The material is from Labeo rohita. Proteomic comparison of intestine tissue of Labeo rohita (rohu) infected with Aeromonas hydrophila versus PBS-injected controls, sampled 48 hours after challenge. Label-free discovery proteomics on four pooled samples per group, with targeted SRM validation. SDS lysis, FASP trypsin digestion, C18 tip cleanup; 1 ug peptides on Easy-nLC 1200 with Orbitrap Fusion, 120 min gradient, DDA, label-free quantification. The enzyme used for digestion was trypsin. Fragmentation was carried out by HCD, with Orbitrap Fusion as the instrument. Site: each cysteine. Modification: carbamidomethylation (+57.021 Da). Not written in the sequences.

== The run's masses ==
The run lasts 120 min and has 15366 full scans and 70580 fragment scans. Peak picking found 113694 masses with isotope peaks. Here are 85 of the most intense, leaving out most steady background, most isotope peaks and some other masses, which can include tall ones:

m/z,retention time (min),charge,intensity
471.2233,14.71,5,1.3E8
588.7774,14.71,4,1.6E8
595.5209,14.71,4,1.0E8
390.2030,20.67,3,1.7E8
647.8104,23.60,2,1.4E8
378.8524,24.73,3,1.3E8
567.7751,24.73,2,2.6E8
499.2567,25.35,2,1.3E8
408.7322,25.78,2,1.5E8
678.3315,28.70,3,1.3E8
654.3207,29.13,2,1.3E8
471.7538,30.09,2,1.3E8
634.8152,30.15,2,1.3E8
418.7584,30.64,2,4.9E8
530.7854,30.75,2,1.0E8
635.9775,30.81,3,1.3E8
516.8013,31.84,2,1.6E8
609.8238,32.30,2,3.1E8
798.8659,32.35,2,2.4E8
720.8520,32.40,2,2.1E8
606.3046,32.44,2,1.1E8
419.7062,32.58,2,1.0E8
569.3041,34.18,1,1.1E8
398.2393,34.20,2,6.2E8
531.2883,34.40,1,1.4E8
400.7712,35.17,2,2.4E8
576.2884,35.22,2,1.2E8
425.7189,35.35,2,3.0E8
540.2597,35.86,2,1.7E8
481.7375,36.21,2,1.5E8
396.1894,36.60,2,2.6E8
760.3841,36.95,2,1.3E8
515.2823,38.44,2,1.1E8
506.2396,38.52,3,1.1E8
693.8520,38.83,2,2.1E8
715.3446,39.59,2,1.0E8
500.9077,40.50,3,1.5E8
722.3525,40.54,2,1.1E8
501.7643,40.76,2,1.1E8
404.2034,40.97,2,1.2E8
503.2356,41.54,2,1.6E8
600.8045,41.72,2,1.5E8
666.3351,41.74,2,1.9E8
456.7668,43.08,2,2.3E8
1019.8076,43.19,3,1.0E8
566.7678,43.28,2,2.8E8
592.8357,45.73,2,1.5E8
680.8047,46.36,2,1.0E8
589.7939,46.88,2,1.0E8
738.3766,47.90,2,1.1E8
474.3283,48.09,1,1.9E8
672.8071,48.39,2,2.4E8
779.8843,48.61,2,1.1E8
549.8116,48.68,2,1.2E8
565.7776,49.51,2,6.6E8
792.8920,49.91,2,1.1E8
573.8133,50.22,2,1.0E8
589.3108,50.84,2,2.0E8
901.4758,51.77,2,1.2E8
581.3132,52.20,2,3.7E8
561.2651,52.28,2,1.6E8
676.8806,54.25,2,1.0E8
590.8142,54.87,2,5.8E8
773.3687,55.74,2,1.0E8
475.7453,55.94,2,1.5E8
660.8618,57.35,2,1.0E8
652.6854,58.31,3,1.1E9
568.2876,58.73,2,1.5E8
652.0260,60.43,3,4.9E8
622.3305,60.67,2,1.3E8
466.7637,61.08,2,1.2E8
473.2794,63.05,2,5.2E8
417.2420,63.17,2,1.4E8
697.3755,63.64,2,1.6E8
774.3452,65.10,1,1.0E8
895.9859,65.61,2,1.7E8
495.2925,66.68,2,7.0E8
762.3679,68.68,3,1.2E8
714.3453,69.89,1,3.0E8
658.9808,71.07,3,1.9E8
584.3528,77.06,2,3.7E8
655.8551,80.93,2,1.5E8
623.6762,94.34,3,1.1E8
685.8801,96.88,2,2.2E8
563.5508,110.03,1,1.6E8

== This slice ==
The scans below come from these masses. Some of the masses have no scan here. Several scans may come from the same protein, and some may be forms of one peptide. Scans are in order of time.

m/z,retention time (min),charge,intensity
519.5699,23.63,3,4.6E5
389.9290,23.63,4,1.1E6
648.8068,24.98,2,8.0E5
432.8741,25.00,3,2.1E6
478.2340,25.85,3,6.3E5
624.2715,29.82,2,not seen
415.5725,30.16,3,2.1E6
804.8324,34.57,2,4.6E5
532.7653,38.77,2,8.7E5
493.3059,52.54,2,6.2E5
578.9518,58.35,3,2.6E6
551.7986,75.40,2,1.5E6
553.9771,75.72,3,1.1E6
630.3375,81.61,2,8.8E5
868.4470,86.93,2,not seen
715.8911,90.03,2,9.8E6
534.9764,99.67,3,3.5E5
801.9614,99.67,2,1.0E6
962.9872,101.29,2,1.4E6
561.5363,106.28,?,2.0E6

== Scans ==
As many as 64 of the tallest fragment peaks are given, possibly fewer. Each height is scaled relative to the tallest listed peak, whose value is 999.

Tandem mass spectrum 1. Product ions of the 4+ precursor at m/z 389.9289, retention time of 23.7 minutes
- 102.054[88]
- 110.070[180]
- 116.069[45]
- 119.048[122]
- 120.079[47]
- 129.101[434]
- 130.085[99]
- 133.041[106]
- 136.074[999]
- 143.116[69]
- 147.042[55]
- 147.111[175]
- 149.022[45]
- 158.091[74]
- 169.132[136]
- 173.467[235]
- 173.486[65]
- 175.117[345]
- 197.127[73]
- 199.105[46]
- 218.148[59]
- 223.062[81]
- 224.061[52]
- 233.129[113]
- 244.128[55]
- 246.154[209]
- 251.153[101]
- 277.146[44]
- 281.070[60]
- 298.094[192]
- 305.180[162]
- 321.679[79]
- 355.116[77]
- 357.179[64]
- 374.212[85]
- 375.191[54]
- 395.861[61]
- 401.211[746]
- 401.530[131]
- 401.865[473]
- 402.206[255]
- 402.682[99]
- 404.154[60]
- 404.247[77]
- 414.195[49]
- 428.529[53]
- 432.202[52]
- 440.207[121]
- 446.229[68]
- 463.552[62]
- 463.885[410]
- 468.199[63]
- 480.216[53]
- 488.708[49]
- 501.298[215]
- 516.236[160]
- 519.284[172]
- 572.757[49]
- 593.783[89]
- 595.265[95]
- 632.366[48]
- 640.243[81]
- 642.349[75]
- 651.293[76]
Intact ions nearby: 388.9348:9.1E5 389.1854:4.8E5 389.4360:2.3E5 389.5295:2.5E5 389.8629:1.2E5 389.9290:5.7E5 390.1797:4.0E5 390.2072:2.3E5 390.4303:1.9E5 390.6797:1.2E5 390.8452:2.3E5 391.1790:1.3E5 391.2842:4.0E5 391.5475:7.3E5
Top hit: ICHGIGDCKDPER [99%]
Protein: Properdin (H4Q32_007345, A0ABQ8MFP8)
What each peak is: 102.054: imm(E) | 110.070: imm(H) | 133.041: imm(C(cam)) | 158.091: y(1)-17 | 175.117: y(1) | 401.211: y(3) | 402.682: y(6)(2+) | 428.529: y(11)(3+) | 440.207: a(4) | 468.199: b(4) | 488.708: y(8)(2+) | 516.236: y(4)

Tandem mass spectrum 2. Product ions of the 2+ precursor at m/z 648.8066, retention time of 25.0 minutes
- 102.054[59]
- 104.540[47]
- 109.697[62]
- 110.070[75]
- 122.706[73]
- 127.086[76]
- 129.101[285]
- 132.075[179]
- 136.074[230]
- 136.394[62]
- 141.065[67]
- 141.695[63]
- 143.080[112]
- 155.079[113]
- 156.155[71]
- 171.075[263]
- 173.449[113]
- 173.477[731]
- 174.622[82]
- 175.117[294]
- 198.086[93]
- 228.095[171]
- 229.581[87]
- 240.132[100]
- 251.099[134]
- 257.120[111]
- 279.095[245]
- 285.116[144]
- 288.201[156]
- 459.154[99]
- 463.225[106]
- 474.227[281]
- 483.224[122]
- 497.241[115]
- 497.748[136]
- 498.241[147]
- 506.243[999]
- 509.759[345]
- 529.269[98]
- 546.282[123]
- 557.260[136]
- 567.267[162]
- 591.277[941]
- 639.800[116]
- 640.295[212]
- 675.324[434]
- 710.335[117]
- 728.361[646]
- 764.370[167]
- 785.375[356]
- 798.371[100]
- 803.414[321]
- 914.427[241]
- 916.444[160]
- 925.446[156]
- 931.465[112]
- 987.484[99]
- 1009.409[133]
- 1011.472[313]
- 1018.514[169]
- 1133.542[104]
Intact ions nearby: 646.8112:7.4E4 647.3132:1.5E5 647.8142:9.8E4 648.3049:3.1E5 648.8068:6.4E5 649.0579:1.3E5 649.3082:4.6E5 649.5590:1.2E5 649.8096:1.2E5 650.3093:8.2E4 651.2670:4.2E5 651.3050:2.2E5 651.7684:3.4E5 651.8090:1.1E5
Top hit: YDSQKEEELR [99%]
Protein: Calponin (ROHU_000631, A0A498P452)
What each peak is: 102.054: imm(E) | 136.074: imm(Y) | 175.117: y(1) | 251.099: a(2) | 279.095: b(2) | 288.201: y(2) | 509.759: y(8)(2+) | 529.269: y(4)-17 | 546.282: y(4) | 567.267: y(9)(2+) | 639.800: precursor-18(2+) | 640.295: precursor-17(2+) | 675.324: y(5) | 803.414: y(6) | 931.465: y(7) | 1009.409: b(8) | 1018.514: y(8) | 1133.542: y(9)

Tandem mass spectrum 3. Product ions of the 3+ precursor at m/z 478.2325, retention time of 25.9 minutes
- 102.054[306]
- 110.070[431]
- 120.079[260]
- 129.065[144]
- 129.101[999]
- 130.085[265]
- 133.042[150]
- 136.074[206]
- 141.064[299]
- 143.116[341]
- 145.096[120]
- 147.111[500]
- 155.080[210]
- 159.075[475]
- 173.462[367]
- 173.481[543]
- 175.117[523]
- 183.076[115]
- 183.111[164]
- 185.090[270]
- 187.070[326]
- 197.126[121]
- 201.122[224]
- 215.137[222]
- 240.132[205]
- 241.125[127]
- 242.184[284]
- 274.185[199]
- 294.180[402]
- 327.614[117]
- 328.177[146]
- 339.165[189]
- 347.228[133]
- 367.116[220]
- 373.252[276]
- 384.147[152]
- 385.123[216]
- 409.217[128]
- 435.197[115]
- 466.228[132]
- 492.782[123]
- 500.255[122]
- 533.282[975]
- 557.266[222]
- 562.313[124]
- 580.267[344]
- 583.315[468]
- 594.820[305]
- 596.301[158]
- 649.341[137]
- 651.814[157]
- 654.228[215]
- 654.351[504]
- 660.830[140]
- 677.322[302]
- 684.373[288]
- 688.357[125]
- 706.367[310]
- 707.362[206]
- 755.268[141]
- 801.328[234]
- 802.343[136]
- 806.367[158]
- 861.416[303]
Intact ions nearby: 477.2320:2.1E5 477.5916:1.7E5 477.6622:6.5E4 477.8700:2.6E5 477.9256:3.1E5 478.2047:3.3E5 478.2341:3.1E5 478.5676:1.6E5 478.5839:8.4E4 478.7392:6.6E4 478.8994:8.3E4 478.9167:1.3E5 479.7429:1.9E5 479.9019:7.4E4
Top hit: GEEQKNDVCVVR [95%]
Protein: Properdin (H4Q32_007345, A0ABQ8MFP8)
What each peak is: 102.054: imm(E) | 133.042: imm(C(cam)) | 159.075: a(2) | 175.117: y(1) | 187.070: b(2) | 274.185: y(2) | 373.252: y(3) | 533.282: y(4) | 801.328: b(7) | 861.416: y(7)
Probable co-eluting peptide: TRPVEAAGSSAGSIK [z=3] - 147.111: y(1) | 347.228: y(3) | 562.313: y(6) | 583.315: b(5) | 649.341: y(7) | 654.351: b(6) | 706.367: y(8)

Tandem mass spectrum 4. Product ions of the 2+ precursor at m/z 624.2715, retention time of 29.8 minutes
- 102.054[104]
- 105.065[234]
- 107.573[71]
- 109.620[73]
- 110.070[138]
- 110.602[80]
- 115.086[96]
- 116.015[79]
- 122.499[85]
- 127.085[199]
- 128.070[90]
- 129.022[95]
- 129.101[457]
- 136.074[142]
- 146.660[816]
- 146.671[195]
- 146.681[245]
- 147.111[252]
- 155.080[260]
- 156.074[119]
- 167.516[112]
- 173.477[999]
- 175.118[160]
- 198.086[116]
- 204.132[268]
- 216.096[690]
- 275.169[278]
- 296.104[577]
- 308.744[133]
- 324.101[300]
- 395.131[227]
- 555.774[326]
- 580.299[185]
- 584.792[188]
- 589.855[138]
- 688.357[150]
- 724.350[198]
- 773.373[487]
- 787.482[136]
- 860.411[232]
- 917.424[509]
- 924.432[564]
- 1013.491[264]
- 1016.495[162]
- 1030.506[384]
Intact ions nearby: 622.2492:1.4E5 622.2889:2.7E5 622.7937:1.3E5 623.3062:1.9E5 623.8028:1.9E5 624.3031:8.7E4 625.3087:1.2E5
Top hit: CYAEGQTYAGK [99%]
Protein: Coxsackievirus and adenovirus receptor-like protein (ROHU_035501, A0A498LN15)
What each peak is: 102.054: imm(E) | 129.101: y(1)-18 | 136.074: imm(Y) | 147.111: y(1) | 204.132: y(2) | 275.169: y(3) | 296.104: a(2) | 324.101: b(2) | 395.131: b(3) | 724.350: y(7) | 924.432: y(9)

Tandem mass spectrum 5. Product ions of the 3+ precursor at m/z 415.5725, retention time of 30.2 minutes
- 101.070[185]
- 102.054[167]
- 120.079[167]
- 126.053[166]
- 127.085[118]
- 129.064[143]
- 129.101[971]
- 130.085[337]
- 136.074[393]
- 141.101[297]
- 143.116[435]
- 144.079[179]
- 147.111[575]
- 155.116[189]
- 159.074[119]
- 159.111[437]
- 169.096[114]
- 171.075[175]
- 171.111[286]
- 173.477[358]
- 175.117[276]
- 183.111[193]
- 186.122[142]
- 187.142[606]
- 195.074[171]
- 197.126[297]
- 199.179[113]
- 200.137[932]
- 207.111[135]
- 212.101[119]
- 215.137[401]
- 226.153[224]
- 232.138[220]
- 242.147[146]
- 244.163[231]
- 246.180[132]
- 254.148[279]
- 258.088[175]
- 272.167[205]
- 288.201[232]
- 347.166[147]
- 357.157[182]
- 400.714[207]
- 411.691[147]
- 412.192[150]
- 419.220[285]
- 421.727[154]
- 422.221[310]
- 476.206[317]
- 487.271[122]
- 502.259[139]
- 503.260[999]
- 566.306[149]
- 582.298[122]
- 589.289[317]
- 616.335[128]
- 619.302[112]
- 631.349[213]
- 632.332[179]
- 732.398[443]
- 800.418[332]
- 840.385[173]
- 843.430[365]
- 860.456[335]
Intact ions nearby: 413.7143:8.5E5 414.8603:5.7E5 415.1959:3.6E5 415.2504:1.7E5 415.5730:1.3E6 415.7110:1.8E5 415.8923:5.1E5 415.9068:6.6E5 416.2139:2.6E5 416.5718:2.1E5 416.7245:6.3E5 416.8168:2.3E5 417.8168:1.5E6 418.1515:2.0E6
Top hit: LGTIQTKPCVK [99%]
Protein: Properdin (H4Q32_007345, A0ABQ8MFP8)
What each peak is: 101.070: imm(Q) | 129.101: y(1)-18 | 130.085: y(1)-17 | 143.116: a(2) | 147.111: y(1) | 171.111: b(2) | 244.163: a(3) | 246.180: y(2) | 254.148: b(3)-18 | 357.157: internal PCV | 421.727: y(7)-18(2+) | 422.221: y(7)-17(2+) | 487.271: y(8)(2+) | 503.260: y(4) | 566.306: y(10)(2+) | 631.349: y(5) | 732.398: y(6) | 843.430: y(7)-17 | 860.456: y(7)

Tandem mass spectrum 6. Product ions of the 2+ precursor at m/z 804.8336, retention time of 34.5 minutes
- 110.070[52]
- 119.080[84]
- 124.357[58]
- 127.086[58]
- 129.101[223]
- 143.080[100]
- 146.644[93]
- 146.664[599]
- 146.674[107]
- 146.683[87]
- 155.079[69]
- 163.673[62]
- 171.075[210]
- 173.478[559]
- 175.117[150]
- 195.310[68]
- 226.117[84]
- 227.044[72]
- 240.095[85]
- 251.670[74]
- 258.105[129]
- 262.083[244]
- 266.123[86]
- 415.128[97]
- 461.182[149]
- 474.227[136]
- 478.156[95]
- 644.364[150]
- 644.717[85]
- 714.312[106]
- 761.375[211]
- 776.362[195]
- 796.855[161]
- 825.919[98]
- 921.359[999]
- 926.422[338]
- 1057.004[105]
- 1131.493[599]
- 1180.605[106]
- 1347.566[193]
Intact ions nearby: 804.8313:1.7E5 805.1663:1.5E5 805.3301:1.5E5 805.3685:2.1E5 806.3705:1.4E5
Top hit: TCSEPIPQCGGSCR [90%]
Protein: Properdin (H4Q32_007345, A0ABQ8MFP8)
What each peak is: 175.117: y(1) | 262.083: b(2) | 461.182: y(8)(2+) | 478.156: b(4) | 921.359: y(8) | 1131.493: y(10) | 1347.566: y(12)

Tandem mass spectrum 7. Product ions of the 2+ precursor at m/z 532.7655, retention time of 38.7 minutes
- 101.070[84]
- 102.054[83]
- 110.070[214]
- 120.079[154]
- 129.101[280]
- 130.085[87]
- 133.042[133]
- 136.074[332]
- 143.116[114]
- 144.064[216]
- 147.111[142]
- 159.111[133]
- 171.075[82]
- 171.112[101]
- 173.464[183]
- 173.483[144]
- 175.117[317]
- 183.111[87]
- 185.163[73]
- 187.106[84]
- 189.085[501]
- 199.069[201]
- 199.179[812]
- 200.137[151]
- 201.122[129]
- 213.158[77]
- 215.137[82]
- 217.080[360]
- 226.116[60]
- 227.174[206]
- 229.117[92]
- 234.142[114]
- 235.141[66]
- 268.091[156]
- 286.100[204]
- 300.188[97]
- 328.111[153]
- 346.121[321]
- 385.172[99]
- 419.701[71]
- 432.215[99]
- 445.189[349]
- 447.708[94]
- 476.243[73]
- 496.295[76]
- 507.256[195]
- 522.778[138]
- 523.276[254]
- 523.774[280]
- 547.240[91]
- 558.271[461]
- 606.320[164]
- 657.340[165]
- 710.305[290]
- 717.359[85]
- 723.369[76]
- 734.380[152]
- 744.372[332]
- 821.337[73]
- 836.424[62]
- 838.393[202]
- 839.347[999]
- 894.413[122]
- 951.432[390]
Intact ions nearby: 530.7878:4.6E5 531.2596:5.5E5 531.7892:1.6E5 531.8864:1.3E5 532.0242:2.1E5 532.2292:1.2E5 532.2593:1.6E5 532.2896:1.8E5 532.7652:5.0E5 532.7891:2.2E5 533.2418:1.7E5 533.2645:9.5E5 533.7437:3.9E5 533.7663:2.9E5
Top hit: LGCQVCLSK [99%]
Protein: 2Fe-2S ferredoxin-type domain-containing protein (H4Q32_008308, A0ABQ8MDI6)
What each peak is: 101.070: imm(Q) | 129.101: y(1)-18 | 130.085: y(1)-17 | 133.042: imm(C(cam)) | 143.116: a(2) | 147.111: y(1) | 171.112: b(2) | 234.142: y(2) | 447.708: y(7)(2+) | 507.256: y(4) | 558.271: b(5) | 606.320: y(5) | 717.359: y(6)-17 | 734.380: y(6) | 894.413: y(7) | 951.432: y(8)

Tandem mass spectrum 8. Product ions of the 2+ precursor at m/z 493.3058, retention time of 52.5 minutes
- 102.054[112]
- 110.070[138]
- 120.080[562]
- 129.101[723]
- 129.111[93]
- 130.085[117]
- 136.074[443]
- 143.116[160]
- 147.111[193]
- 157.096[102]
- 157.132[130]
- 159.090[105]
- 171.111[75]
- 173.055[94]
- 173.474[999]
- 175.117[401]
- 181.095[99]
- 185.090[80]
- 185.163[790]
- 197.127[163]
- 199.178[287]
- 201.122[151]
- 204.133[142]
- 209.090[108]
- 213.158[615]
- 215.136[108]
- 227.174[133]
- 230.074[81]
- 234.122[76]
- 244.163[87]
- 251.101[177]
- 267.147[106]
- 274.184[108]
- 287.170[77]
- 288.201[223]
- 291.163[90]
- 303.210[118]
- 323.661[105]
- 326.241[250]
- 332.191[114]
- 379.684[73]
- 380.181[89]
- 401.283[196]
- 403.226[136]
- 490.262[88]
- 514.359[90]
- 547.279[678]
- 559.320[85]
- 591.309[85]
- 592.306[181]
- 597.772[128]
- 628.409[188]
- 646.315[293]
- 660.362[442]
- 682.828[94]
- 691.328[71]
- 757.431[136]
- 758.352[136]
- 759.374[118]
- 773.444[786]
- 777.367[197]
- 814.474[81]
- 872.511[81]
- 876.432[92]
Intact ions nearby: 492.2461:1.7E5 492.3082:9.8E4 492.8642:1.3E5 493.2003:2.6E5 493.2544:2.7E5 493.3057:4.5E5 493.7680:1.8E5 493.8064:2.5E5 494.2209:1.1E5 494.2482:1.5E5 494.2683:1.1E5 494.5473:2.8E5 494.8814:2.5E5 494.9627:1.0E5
Top hit: LVLLGSAGAGK [99%]
Protein: GTPase IMAP family member 4-like protein (ROHU_036883, A0A498MFS3)
What each peak is: 129.101: y(1)-18 | 130.085: y(1)-17 | 147.111: y(1) | 185.163: a(2) | 204.133: y(2) | 213.158: b(2) | 326.241: b(3) | 332.191: y(4) | 403.226: y(5) | 490.262: y(6) | 547.279: y(7) | 660.362: y(8) | 773.444: y(9) | 872.511: y(10)

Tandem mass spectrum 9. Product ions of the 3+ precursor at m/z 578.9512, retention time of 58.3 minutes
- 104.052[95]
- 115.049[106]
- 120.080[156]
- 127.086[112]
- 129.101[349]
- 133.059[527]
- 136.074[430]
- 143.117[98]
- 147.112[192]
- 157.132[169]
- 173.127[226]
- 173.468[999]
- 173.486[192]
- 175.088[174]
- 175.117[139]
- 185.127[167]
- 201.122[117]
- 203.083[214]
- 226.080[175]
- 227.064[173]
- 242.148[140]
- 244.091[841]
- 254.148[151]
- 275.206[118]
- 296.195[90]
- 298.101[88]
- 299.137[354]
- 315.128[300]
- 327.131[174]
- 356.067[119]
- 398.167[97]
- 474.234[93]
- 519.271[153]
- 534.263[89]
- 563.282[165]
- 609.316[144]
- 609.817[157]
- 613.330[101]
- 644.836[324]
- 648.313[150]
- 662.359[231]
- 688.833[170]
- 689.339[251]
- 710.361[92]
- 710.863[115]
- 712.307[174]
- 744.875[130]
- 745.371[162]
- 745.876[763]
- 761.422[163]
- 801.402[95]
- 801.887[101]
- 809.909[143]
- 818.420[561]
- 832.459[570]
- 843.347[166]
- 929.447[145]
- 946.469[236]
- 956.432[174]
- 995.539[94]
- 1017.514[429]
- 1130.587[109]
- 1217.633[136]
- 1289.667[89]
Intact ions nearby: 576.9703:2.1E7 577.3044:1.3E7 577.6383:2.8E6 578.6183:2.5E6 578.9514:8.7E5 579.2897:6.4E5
Top hit: no confident match

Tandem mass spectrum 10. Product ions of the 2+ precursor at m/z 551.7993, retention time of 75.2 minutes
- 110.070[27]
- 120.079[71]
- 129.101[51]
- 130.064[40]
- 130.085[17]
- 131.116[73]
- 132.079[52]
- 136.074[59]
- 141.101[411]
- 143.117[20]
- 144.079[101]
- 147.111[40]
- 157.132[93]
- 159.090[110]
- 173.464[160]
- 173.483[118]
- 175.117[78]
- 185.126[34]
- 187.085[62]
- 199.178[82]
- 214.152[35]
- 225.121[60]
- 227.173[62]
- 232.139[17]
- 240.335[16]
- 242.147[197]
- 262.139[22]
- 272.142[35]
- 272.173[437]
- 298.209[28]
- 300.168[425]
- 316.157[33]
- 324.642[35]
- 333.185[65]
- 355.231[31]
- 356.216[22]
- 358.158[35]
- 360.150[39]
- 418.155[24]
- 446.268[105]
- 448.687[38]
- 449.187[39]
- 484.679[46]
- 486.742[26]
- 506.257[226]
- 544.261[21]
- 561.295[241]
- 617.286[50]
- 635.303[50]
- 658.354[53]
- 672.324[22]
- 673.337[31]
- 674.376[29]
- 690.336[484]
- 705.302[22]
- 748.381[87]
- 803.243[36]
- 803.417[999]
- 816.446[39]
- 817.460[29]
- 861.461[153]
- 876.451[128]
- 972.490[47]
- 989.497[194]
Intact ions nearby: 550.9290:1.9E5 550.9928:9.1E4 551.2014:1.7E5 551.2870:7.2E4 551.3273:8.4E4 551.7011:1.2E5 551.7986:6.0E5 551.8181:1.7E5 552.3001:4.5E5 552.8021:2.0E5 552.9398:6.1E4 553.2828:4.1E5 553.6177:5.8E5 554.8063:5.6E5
Top hit: IWIEDITGR [99%]
Protein: Calponin (ROHU_000631, A0A498P452)
What each peak is: 159.090: imm(W) | 175.117: y(1) | 232.139: y(2) | 272.142: y(5)-18(2+) | 272.173: a(2) | 300.168: b(2) | 316.157: y(3)-17 | 333.185: y(3) | 358.158: internal IED | 446.268: y(4) | 486.742: y(8)-17(2+) | 561.295: y(5) | 672.324: y(6)-18 | 690.336: y(6) | 803.417: y(7) | 989.497: y(8)
Probable co-eluting peptide: LQLLEPFDK [z=2] - 147.111: y(1) | 242.147: b(2) | 262.139: y(2) | 355.231: b(3) | 506.257: y(4) | 748.381: y(6) | 861.461: y(7)

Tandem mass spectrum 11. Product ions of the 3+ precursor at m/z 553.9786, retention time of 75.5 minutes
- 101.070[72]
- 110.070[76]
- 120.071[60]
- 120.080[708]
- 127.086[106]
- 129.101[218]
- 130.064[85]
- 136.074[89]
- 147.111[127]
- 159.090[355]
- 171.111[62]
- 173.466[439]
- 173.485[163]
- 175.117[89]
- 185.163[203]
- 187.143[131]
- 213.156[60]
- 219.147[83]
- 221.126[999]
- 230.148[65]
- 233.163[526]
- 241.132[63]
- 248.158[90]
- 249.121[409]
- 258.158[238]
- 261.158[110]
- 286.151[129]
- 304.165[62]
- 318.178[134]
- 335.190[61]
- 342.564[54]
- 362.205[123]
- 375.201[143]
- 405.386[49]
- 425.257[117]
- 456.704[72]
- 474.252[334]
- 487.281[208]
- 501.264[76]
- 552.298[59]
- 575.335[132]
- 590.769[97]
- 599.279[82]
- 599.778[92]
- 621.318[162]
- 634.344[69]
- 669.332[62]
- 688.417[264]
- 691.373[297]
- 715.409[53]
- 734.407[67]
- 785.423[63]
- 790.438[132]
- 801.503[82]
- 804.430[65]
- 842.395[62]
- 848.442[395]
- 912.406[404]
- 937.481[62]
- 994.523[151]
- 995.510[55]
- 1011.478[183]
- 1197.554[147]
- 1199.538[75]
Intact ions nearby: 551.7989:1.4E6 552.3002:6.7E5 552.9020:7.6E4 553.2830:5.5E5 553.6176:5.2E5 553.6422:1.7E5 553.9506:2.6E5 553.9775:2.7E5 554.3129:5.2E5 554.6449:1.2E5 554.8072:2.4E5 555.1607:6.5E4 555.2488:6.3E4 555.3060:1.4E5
Top hit: TKGVDEQTIIDVLTK [90%]
Protein: Annexin (H4Q32_018301, A0ABQ8LD50)
What each peak is: 101.070: imm(Q) | 129.101: y(1)-18 | 147.111: y(1) | 230.148: b(2) | 248.158: y(2) | 501.264: b(5) | 575.335: y(5) | 688.417: y(6) | 801.503: y(7)
Probable co-eluting peptide: TFLVWVNEEDHLR [z=3] - 175.117: y(1) | 249.121: b(2) | 362.205: b(3) | 425.257: y(3) | 912.406: y(7) | 1011.478: y(8) | 1197.554: y(9)

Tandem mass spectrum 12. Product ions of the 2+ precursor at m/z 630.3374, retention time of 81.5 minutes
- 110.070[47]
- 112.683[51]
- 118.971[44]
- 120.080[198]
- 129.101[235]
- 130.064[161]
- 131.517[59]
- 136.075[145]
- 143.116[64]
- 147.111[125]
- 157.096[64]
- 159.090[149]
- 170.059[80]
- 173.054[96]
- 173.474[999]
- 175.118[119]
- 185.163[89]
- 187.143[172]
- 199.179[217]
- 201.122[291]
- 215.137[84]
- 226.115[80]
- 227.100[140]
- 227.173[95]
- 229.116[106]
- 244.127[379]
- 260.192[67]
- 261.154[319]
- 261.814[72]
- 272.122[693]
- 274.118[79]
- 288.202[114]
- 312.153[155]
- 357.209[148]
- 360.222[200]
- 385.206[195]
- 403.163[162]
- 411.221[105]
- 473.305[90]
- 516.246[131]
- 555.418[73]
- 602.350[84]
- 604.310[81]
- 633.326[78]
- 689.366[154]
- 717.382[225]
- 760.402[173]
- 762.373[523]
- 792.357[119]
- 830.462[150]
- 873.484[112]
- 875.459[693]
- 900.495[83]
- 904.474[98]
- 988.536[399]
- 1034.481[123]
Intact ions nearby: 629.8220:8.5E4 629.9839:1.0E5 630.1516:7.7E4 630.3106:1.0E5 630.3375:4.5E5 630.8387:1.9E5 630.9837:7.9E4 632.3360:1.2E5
Top hit: N(deam)GVILCELVNK [98%]
Protein: Calponin (ROHU_000631, A0A498P452)
What each peak is: 129.101: y(1)-18 | 147.111: y(1) | 173.054: b(2) | 244.127: a(3) | 261.154: y(2) | 272.122: b(3) | 357.209: a(4) | 360.222: y(3) | 385.206: b(4) | 403.163: internal LCE | 473.305: y(4) | 516.246: internal ILCE | 602.350: y(5) | 762.373: y(6) | 875.459: y(7) | 988.536: y(8)

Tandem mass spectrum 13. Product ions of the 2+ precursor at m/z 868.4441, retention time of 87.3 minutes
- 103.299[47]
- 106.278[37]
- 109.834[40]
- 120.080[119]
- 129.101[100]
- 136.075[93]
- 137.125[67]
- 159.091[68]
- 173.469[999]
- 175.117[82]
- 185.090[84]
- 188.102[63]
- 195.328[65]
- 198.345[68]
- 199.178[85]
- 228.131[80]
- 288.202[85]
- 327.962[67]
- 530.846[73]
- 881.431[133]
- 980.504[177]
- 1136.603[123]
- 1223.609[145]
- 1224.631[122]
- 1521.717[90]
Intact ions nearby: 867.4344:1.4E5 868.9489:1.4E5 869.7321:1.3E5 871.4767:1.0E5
Top hit: NTPSLSGVVSVYEDLR [90%]
Protein: TOM1-like protein 2 (H4Q32_011621, A0ABQ8MJV9)
What each peak is: 136.075: imm(Y) | 175.117: y(1) | 188.102: a(2) | 288.202: y(2) | 881.431: y(7) | 980.504: y(8) | 1136.603: y(10) | 1223.609: y(11)

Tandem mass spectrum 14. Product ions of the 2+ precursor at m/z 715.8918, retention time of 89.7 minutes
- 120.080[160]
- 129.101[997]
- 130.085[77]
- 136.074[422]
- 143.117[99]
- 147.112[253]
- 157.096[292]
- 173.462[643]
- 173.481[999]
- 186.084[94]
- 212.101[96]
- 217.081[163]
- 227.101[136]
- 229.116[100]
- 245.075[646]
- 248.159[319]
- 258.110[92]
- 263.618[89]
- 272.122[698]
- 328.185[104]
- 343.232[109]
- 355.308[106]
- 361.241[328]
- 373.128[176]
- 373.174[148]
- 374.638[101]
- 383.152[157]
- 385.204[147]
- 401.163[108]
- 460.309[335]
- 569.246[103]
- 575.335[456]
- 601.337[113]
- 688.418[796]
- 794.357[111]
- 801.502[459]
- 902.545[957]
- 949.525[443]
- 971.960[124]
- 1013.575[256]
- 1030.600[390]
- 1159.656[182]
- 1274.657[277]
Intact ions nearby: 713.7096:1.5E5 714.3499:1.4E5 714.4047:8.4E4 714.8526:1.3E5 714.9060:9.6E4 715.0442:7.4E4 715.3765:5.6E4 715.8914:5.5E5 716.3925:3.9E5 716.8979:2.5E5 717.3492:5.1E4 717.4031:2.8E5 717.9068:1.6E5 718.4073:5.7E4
Compared with scan 11, this peptide measures about 229.14 Da lighter. Recurring here: that scan's y(1), y(2), y(5), y(6) and y(7). Moved by the same mass: scan 11's b(5) to 272.122 (b(3) here).
Top hit: GVDEQTIIDVLTK [99%]
Protein: Annexin (H4Q32_018301, A0ABQ8LD50)
What each peak is: 129.101: a(2) | 130.085: y(1)-17 | 147.112: y(1) | 157.096: b(2) | 217.081: internal DE-28 | 229.116: internal ID | 245.075: internal DE | 248.159: y(2) | 272.122: b(3) | 328.185: internal IDV | 343.232: y(3)-18 | 361.241: y(3) | 383.152: b(4)-18 | 401.163: b(4) | 460.309: y(4) | 575.335: y(5) | 688.418: y(6) | 801.502: y(7) | 902.545: y(8) | 1013.575: y(9)-17 | 1030.600: y(9) | 1159.656: y(10)

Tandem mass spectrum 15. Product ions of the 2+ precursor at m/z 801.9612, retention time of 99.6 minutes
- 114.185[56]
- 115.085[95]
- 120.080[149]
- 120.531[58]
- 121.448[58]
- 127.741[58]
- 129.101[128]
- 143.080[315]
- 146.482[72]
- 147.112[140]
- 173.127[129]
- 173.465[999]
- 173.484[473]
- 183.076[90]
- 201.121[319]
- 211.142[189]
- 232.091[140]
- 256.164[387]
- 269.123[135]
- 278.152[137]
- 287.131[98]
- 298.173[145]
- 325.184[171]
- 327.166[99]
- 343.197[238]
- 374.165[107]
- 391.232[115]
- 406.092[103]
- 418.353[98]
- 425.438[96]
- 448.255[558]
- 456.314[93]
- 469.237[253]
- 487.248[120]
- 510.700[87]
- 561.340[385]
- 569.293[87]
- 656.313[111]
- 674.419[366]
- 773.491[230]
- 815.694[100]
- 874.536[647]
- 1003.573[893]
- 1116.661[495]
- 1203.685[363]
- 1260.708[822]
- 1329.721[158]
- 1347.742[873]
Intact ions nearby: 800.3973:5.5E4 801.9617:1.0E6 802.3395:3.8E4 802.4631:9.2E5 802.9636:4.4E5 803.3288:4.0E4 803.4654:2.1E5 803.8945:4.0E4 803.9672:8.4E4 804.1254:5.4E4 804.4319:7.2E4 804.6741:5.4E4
Top hit: AALSGSLETVILGLMK [99%]
Protein: Annexin (H4Q32_018301, A0ABQ8LD50)
What each peak is: 115.085: a(2) | 129.101: y(1)-18 | 143.080: b(2) | 147.112: y(1) | 173.127: internal LS-28 | 201.121: internal LS | 232.091: internal SGS | 256.164: b(3) | 278.152: y(2) | 325.184: b(4)-18 | 343.197: b(4) | 391.232: y(3) | 448.255: y(4) | 469.237: b(6)-18 | 487.248: b(6) | 561.340: y(5) | 674.419: y(6) | 773.491: y(7) | 874.536: y(8) | 1003.573: y(9) | 1116.661: y(10) | 1203.685: y(11) | 1260.708: y(12) | 1329.721: y(13)-18 | 1347.742: y(13)

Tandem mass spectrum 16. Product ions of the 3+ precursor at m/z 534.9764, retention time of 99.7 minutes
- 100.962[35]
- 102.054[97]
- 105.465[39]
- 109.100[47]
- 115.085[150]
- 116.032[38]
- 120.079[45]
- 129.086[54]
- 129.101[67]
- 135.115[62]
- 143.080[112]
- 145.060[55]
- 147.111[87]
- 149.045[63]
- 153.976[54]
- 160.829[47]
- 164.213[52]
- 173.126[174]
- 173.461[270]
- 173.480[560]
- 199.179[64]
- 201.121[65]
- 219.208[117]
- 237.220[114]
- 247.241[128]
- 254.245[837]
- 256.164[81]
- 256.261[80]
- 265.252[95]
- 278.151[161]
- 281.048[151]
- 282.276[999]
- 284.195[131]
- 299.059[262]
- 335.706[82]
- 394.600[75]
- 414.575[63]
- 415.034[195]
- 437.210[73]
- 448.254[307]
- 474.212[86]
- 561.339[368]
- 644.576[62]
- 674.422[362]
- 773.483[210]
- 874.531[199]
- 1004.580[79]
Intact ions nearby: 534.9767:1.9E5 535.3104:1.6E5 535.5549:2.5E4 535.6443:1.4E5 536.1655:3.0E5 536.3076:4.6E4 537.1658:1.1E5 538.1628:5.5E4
Same neutral mass as scan 15, at another charge and at about the same time. Recurring here: scan 15's b(3), y(1), y(2), y(4), y(5), y(6), y(7) and y(8).
Top hit: AALSGSLETVILGLMK [99%]
Protein: Annexin (H4Q32_018301, A0ABQ8LD50)
What each peak is: 102.054: imm(E) | 115.085: a(2) | 129.101: y(1)-18 | 143.080: b(2) | 147.111: y(1) | 256.164: b(3) | 278.151: y(2) | 284.195: internal ILG | 448.254: y(4) | 561.339: y(5) | 674.422: y(6) | 773.483: y(7) | 874.531: y(8)

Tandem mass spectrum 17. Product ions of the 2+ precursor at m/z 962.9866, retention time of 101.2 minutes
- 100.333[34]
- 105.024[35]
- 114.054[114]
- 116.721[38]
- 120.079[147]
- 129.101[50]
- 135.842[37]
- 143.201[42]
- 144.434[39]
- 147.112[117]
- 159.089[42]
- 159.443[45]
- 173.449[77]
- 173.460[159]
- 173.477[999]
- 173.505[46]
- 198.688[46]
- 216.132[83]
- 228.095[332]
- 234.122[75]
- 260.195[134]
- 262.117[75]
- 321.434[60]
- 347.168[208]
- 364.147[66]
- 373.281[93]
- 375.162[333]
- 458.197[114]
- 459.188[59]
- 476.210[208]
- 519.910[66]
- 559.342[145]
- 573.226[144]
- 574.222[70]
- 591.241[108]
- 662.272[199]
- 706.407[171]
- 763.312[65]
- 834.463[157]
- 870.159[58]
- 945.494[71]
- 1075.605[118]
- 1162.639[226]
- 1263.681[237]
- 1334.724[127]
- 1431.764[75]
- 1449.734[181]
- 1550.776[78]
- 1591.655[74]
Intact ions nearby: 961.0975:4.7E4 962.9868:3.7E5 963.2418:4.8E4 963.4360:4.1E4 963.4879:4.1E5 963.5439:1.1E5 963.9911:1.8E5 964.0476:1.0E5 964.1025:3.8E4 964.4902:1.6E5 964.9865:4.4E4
Top hit: (ac)-ANFTDATSLQQFGELLK [99%]
Protein: Glutaredoxin 3 (H4Q32_016300, A0ABQ8M7V2)
What each peak is: 114.054: b(1) | 120.079: imm(F) | 129.101: y(1)-18 | 147.112: y(1) | 228.095: b(2) | 234.122: internal NF-28 | 260.195: y(2) | 262.117: internal NF | 347.168: a(3) | 364.147: internal FTD | 373.281: y(3) | 375.162: b(3) | 458.197: b(4)-18 | 459.188: b(4)-17 | 476.210: b(4) | 559.342: y(5) | 573.226: b(5)-18 | 591.241: b(5) | 662.272: b(6) | 706.407: y(6) | 763.312: b(7) | 834.463: y(7) | 945.494: y(8)-17 | 1075.605: y(9) | 1162.639: y(10) | 1263.681: y(11) | 1334.724: y(12) | 1449.734: y(13) | 1550.776: y(14)

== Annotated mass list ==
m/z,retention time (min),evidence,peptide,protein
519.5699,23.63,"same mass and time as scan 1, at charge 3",ICHGIGDCKDPER,Properdin (A0ABQ8MFP8)
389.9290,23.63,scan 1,ICHGIGDCKDPER,Properdin (A0ABQ8MFP8)
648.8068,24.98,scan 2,YDSQKEEELR,Calponin (A0A498P452)
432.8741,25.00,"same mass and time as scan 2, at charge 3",YDSQKEEELR,Calponin (A0A498P452)
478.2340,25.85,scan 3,GEEQKNDVCVVR,Properdin (A0ABQ8MFP8)
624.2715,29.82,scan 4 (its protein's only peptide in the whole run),CYAEGQTYAGK,Coxsackievirus and adenovirus receptor-like protein (A0A498LN15) (rests on one peptide)
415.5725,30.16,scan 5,LGTIQTKPCVK,Properdin (A0ABQ8MFP8)
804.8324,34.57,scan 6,TCSEPIPQCGGSCR,Properdin (A0ABQ8MFP8)
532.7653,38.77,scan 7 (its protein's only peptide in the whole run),LGCQVCLSK,2Fe-2S ferredoxin-type domain-containing protein (A0ABQ8MDI6) (rests on one peptide)
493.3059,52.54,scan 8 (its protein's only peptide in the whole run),LVLLGSAGAGK,GTPase IMAP family member 4-like protein (A0A498MFS3) (rests on one peptide)
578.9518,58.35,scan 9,not assigned,-
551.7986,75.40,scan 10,IWIEDITGR,Calponin (A0A498P452)
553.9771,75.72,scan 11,TKGVDEQTIIDVLTK,Annexin (A0ABQ8LD50)
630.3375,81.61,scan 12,N(deam)GVILCELVNK,Calponin (A0A498P452)
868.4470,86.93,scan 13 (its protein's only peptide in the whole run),NTPSLSGVVSVYEDLR,TOM1-like protein 2 (A0ABQ8MJV9) (rests on one peptide)
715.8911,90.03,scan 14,GVDEQTIIDVLTK,Annexin (A0ABQ8LD50)
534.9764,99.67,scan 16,AALSGSLETVILGLMK,Annexin (A0ABQ8LD50)
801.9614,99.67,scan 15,AALSGSLETVILGLMK,Annexin (A0ABQ8LD50)
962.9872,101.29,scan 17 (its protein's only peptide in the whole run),(ac)-ANFTDATSLQQFGELLK,Glutaredoxin 3 (A0ABQ8M7V2) (rests on one peptide)
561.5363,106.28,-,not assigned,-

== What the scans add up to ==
- Scans 1, 3, 5 and 6: 4 peptides of Properdin (H4Q32_007345, A0ABQ8MFP8). These scans cover residues 94-117, 150-163 and 287-298 of its 448 residues.
- Scans 2, 10 and 12: 3 peptides of Calponin (ROHU_000631, A0A498P452). These scans cover residues 25-43 and 55-65 of its 322 residues.
- Scans 11, 14, 15 and 16: 3 peptides of Annexin (H4Q32_018301, A0ABQ8LD50). These scans cover residues 46-60 and 87-102 of its 337 residues.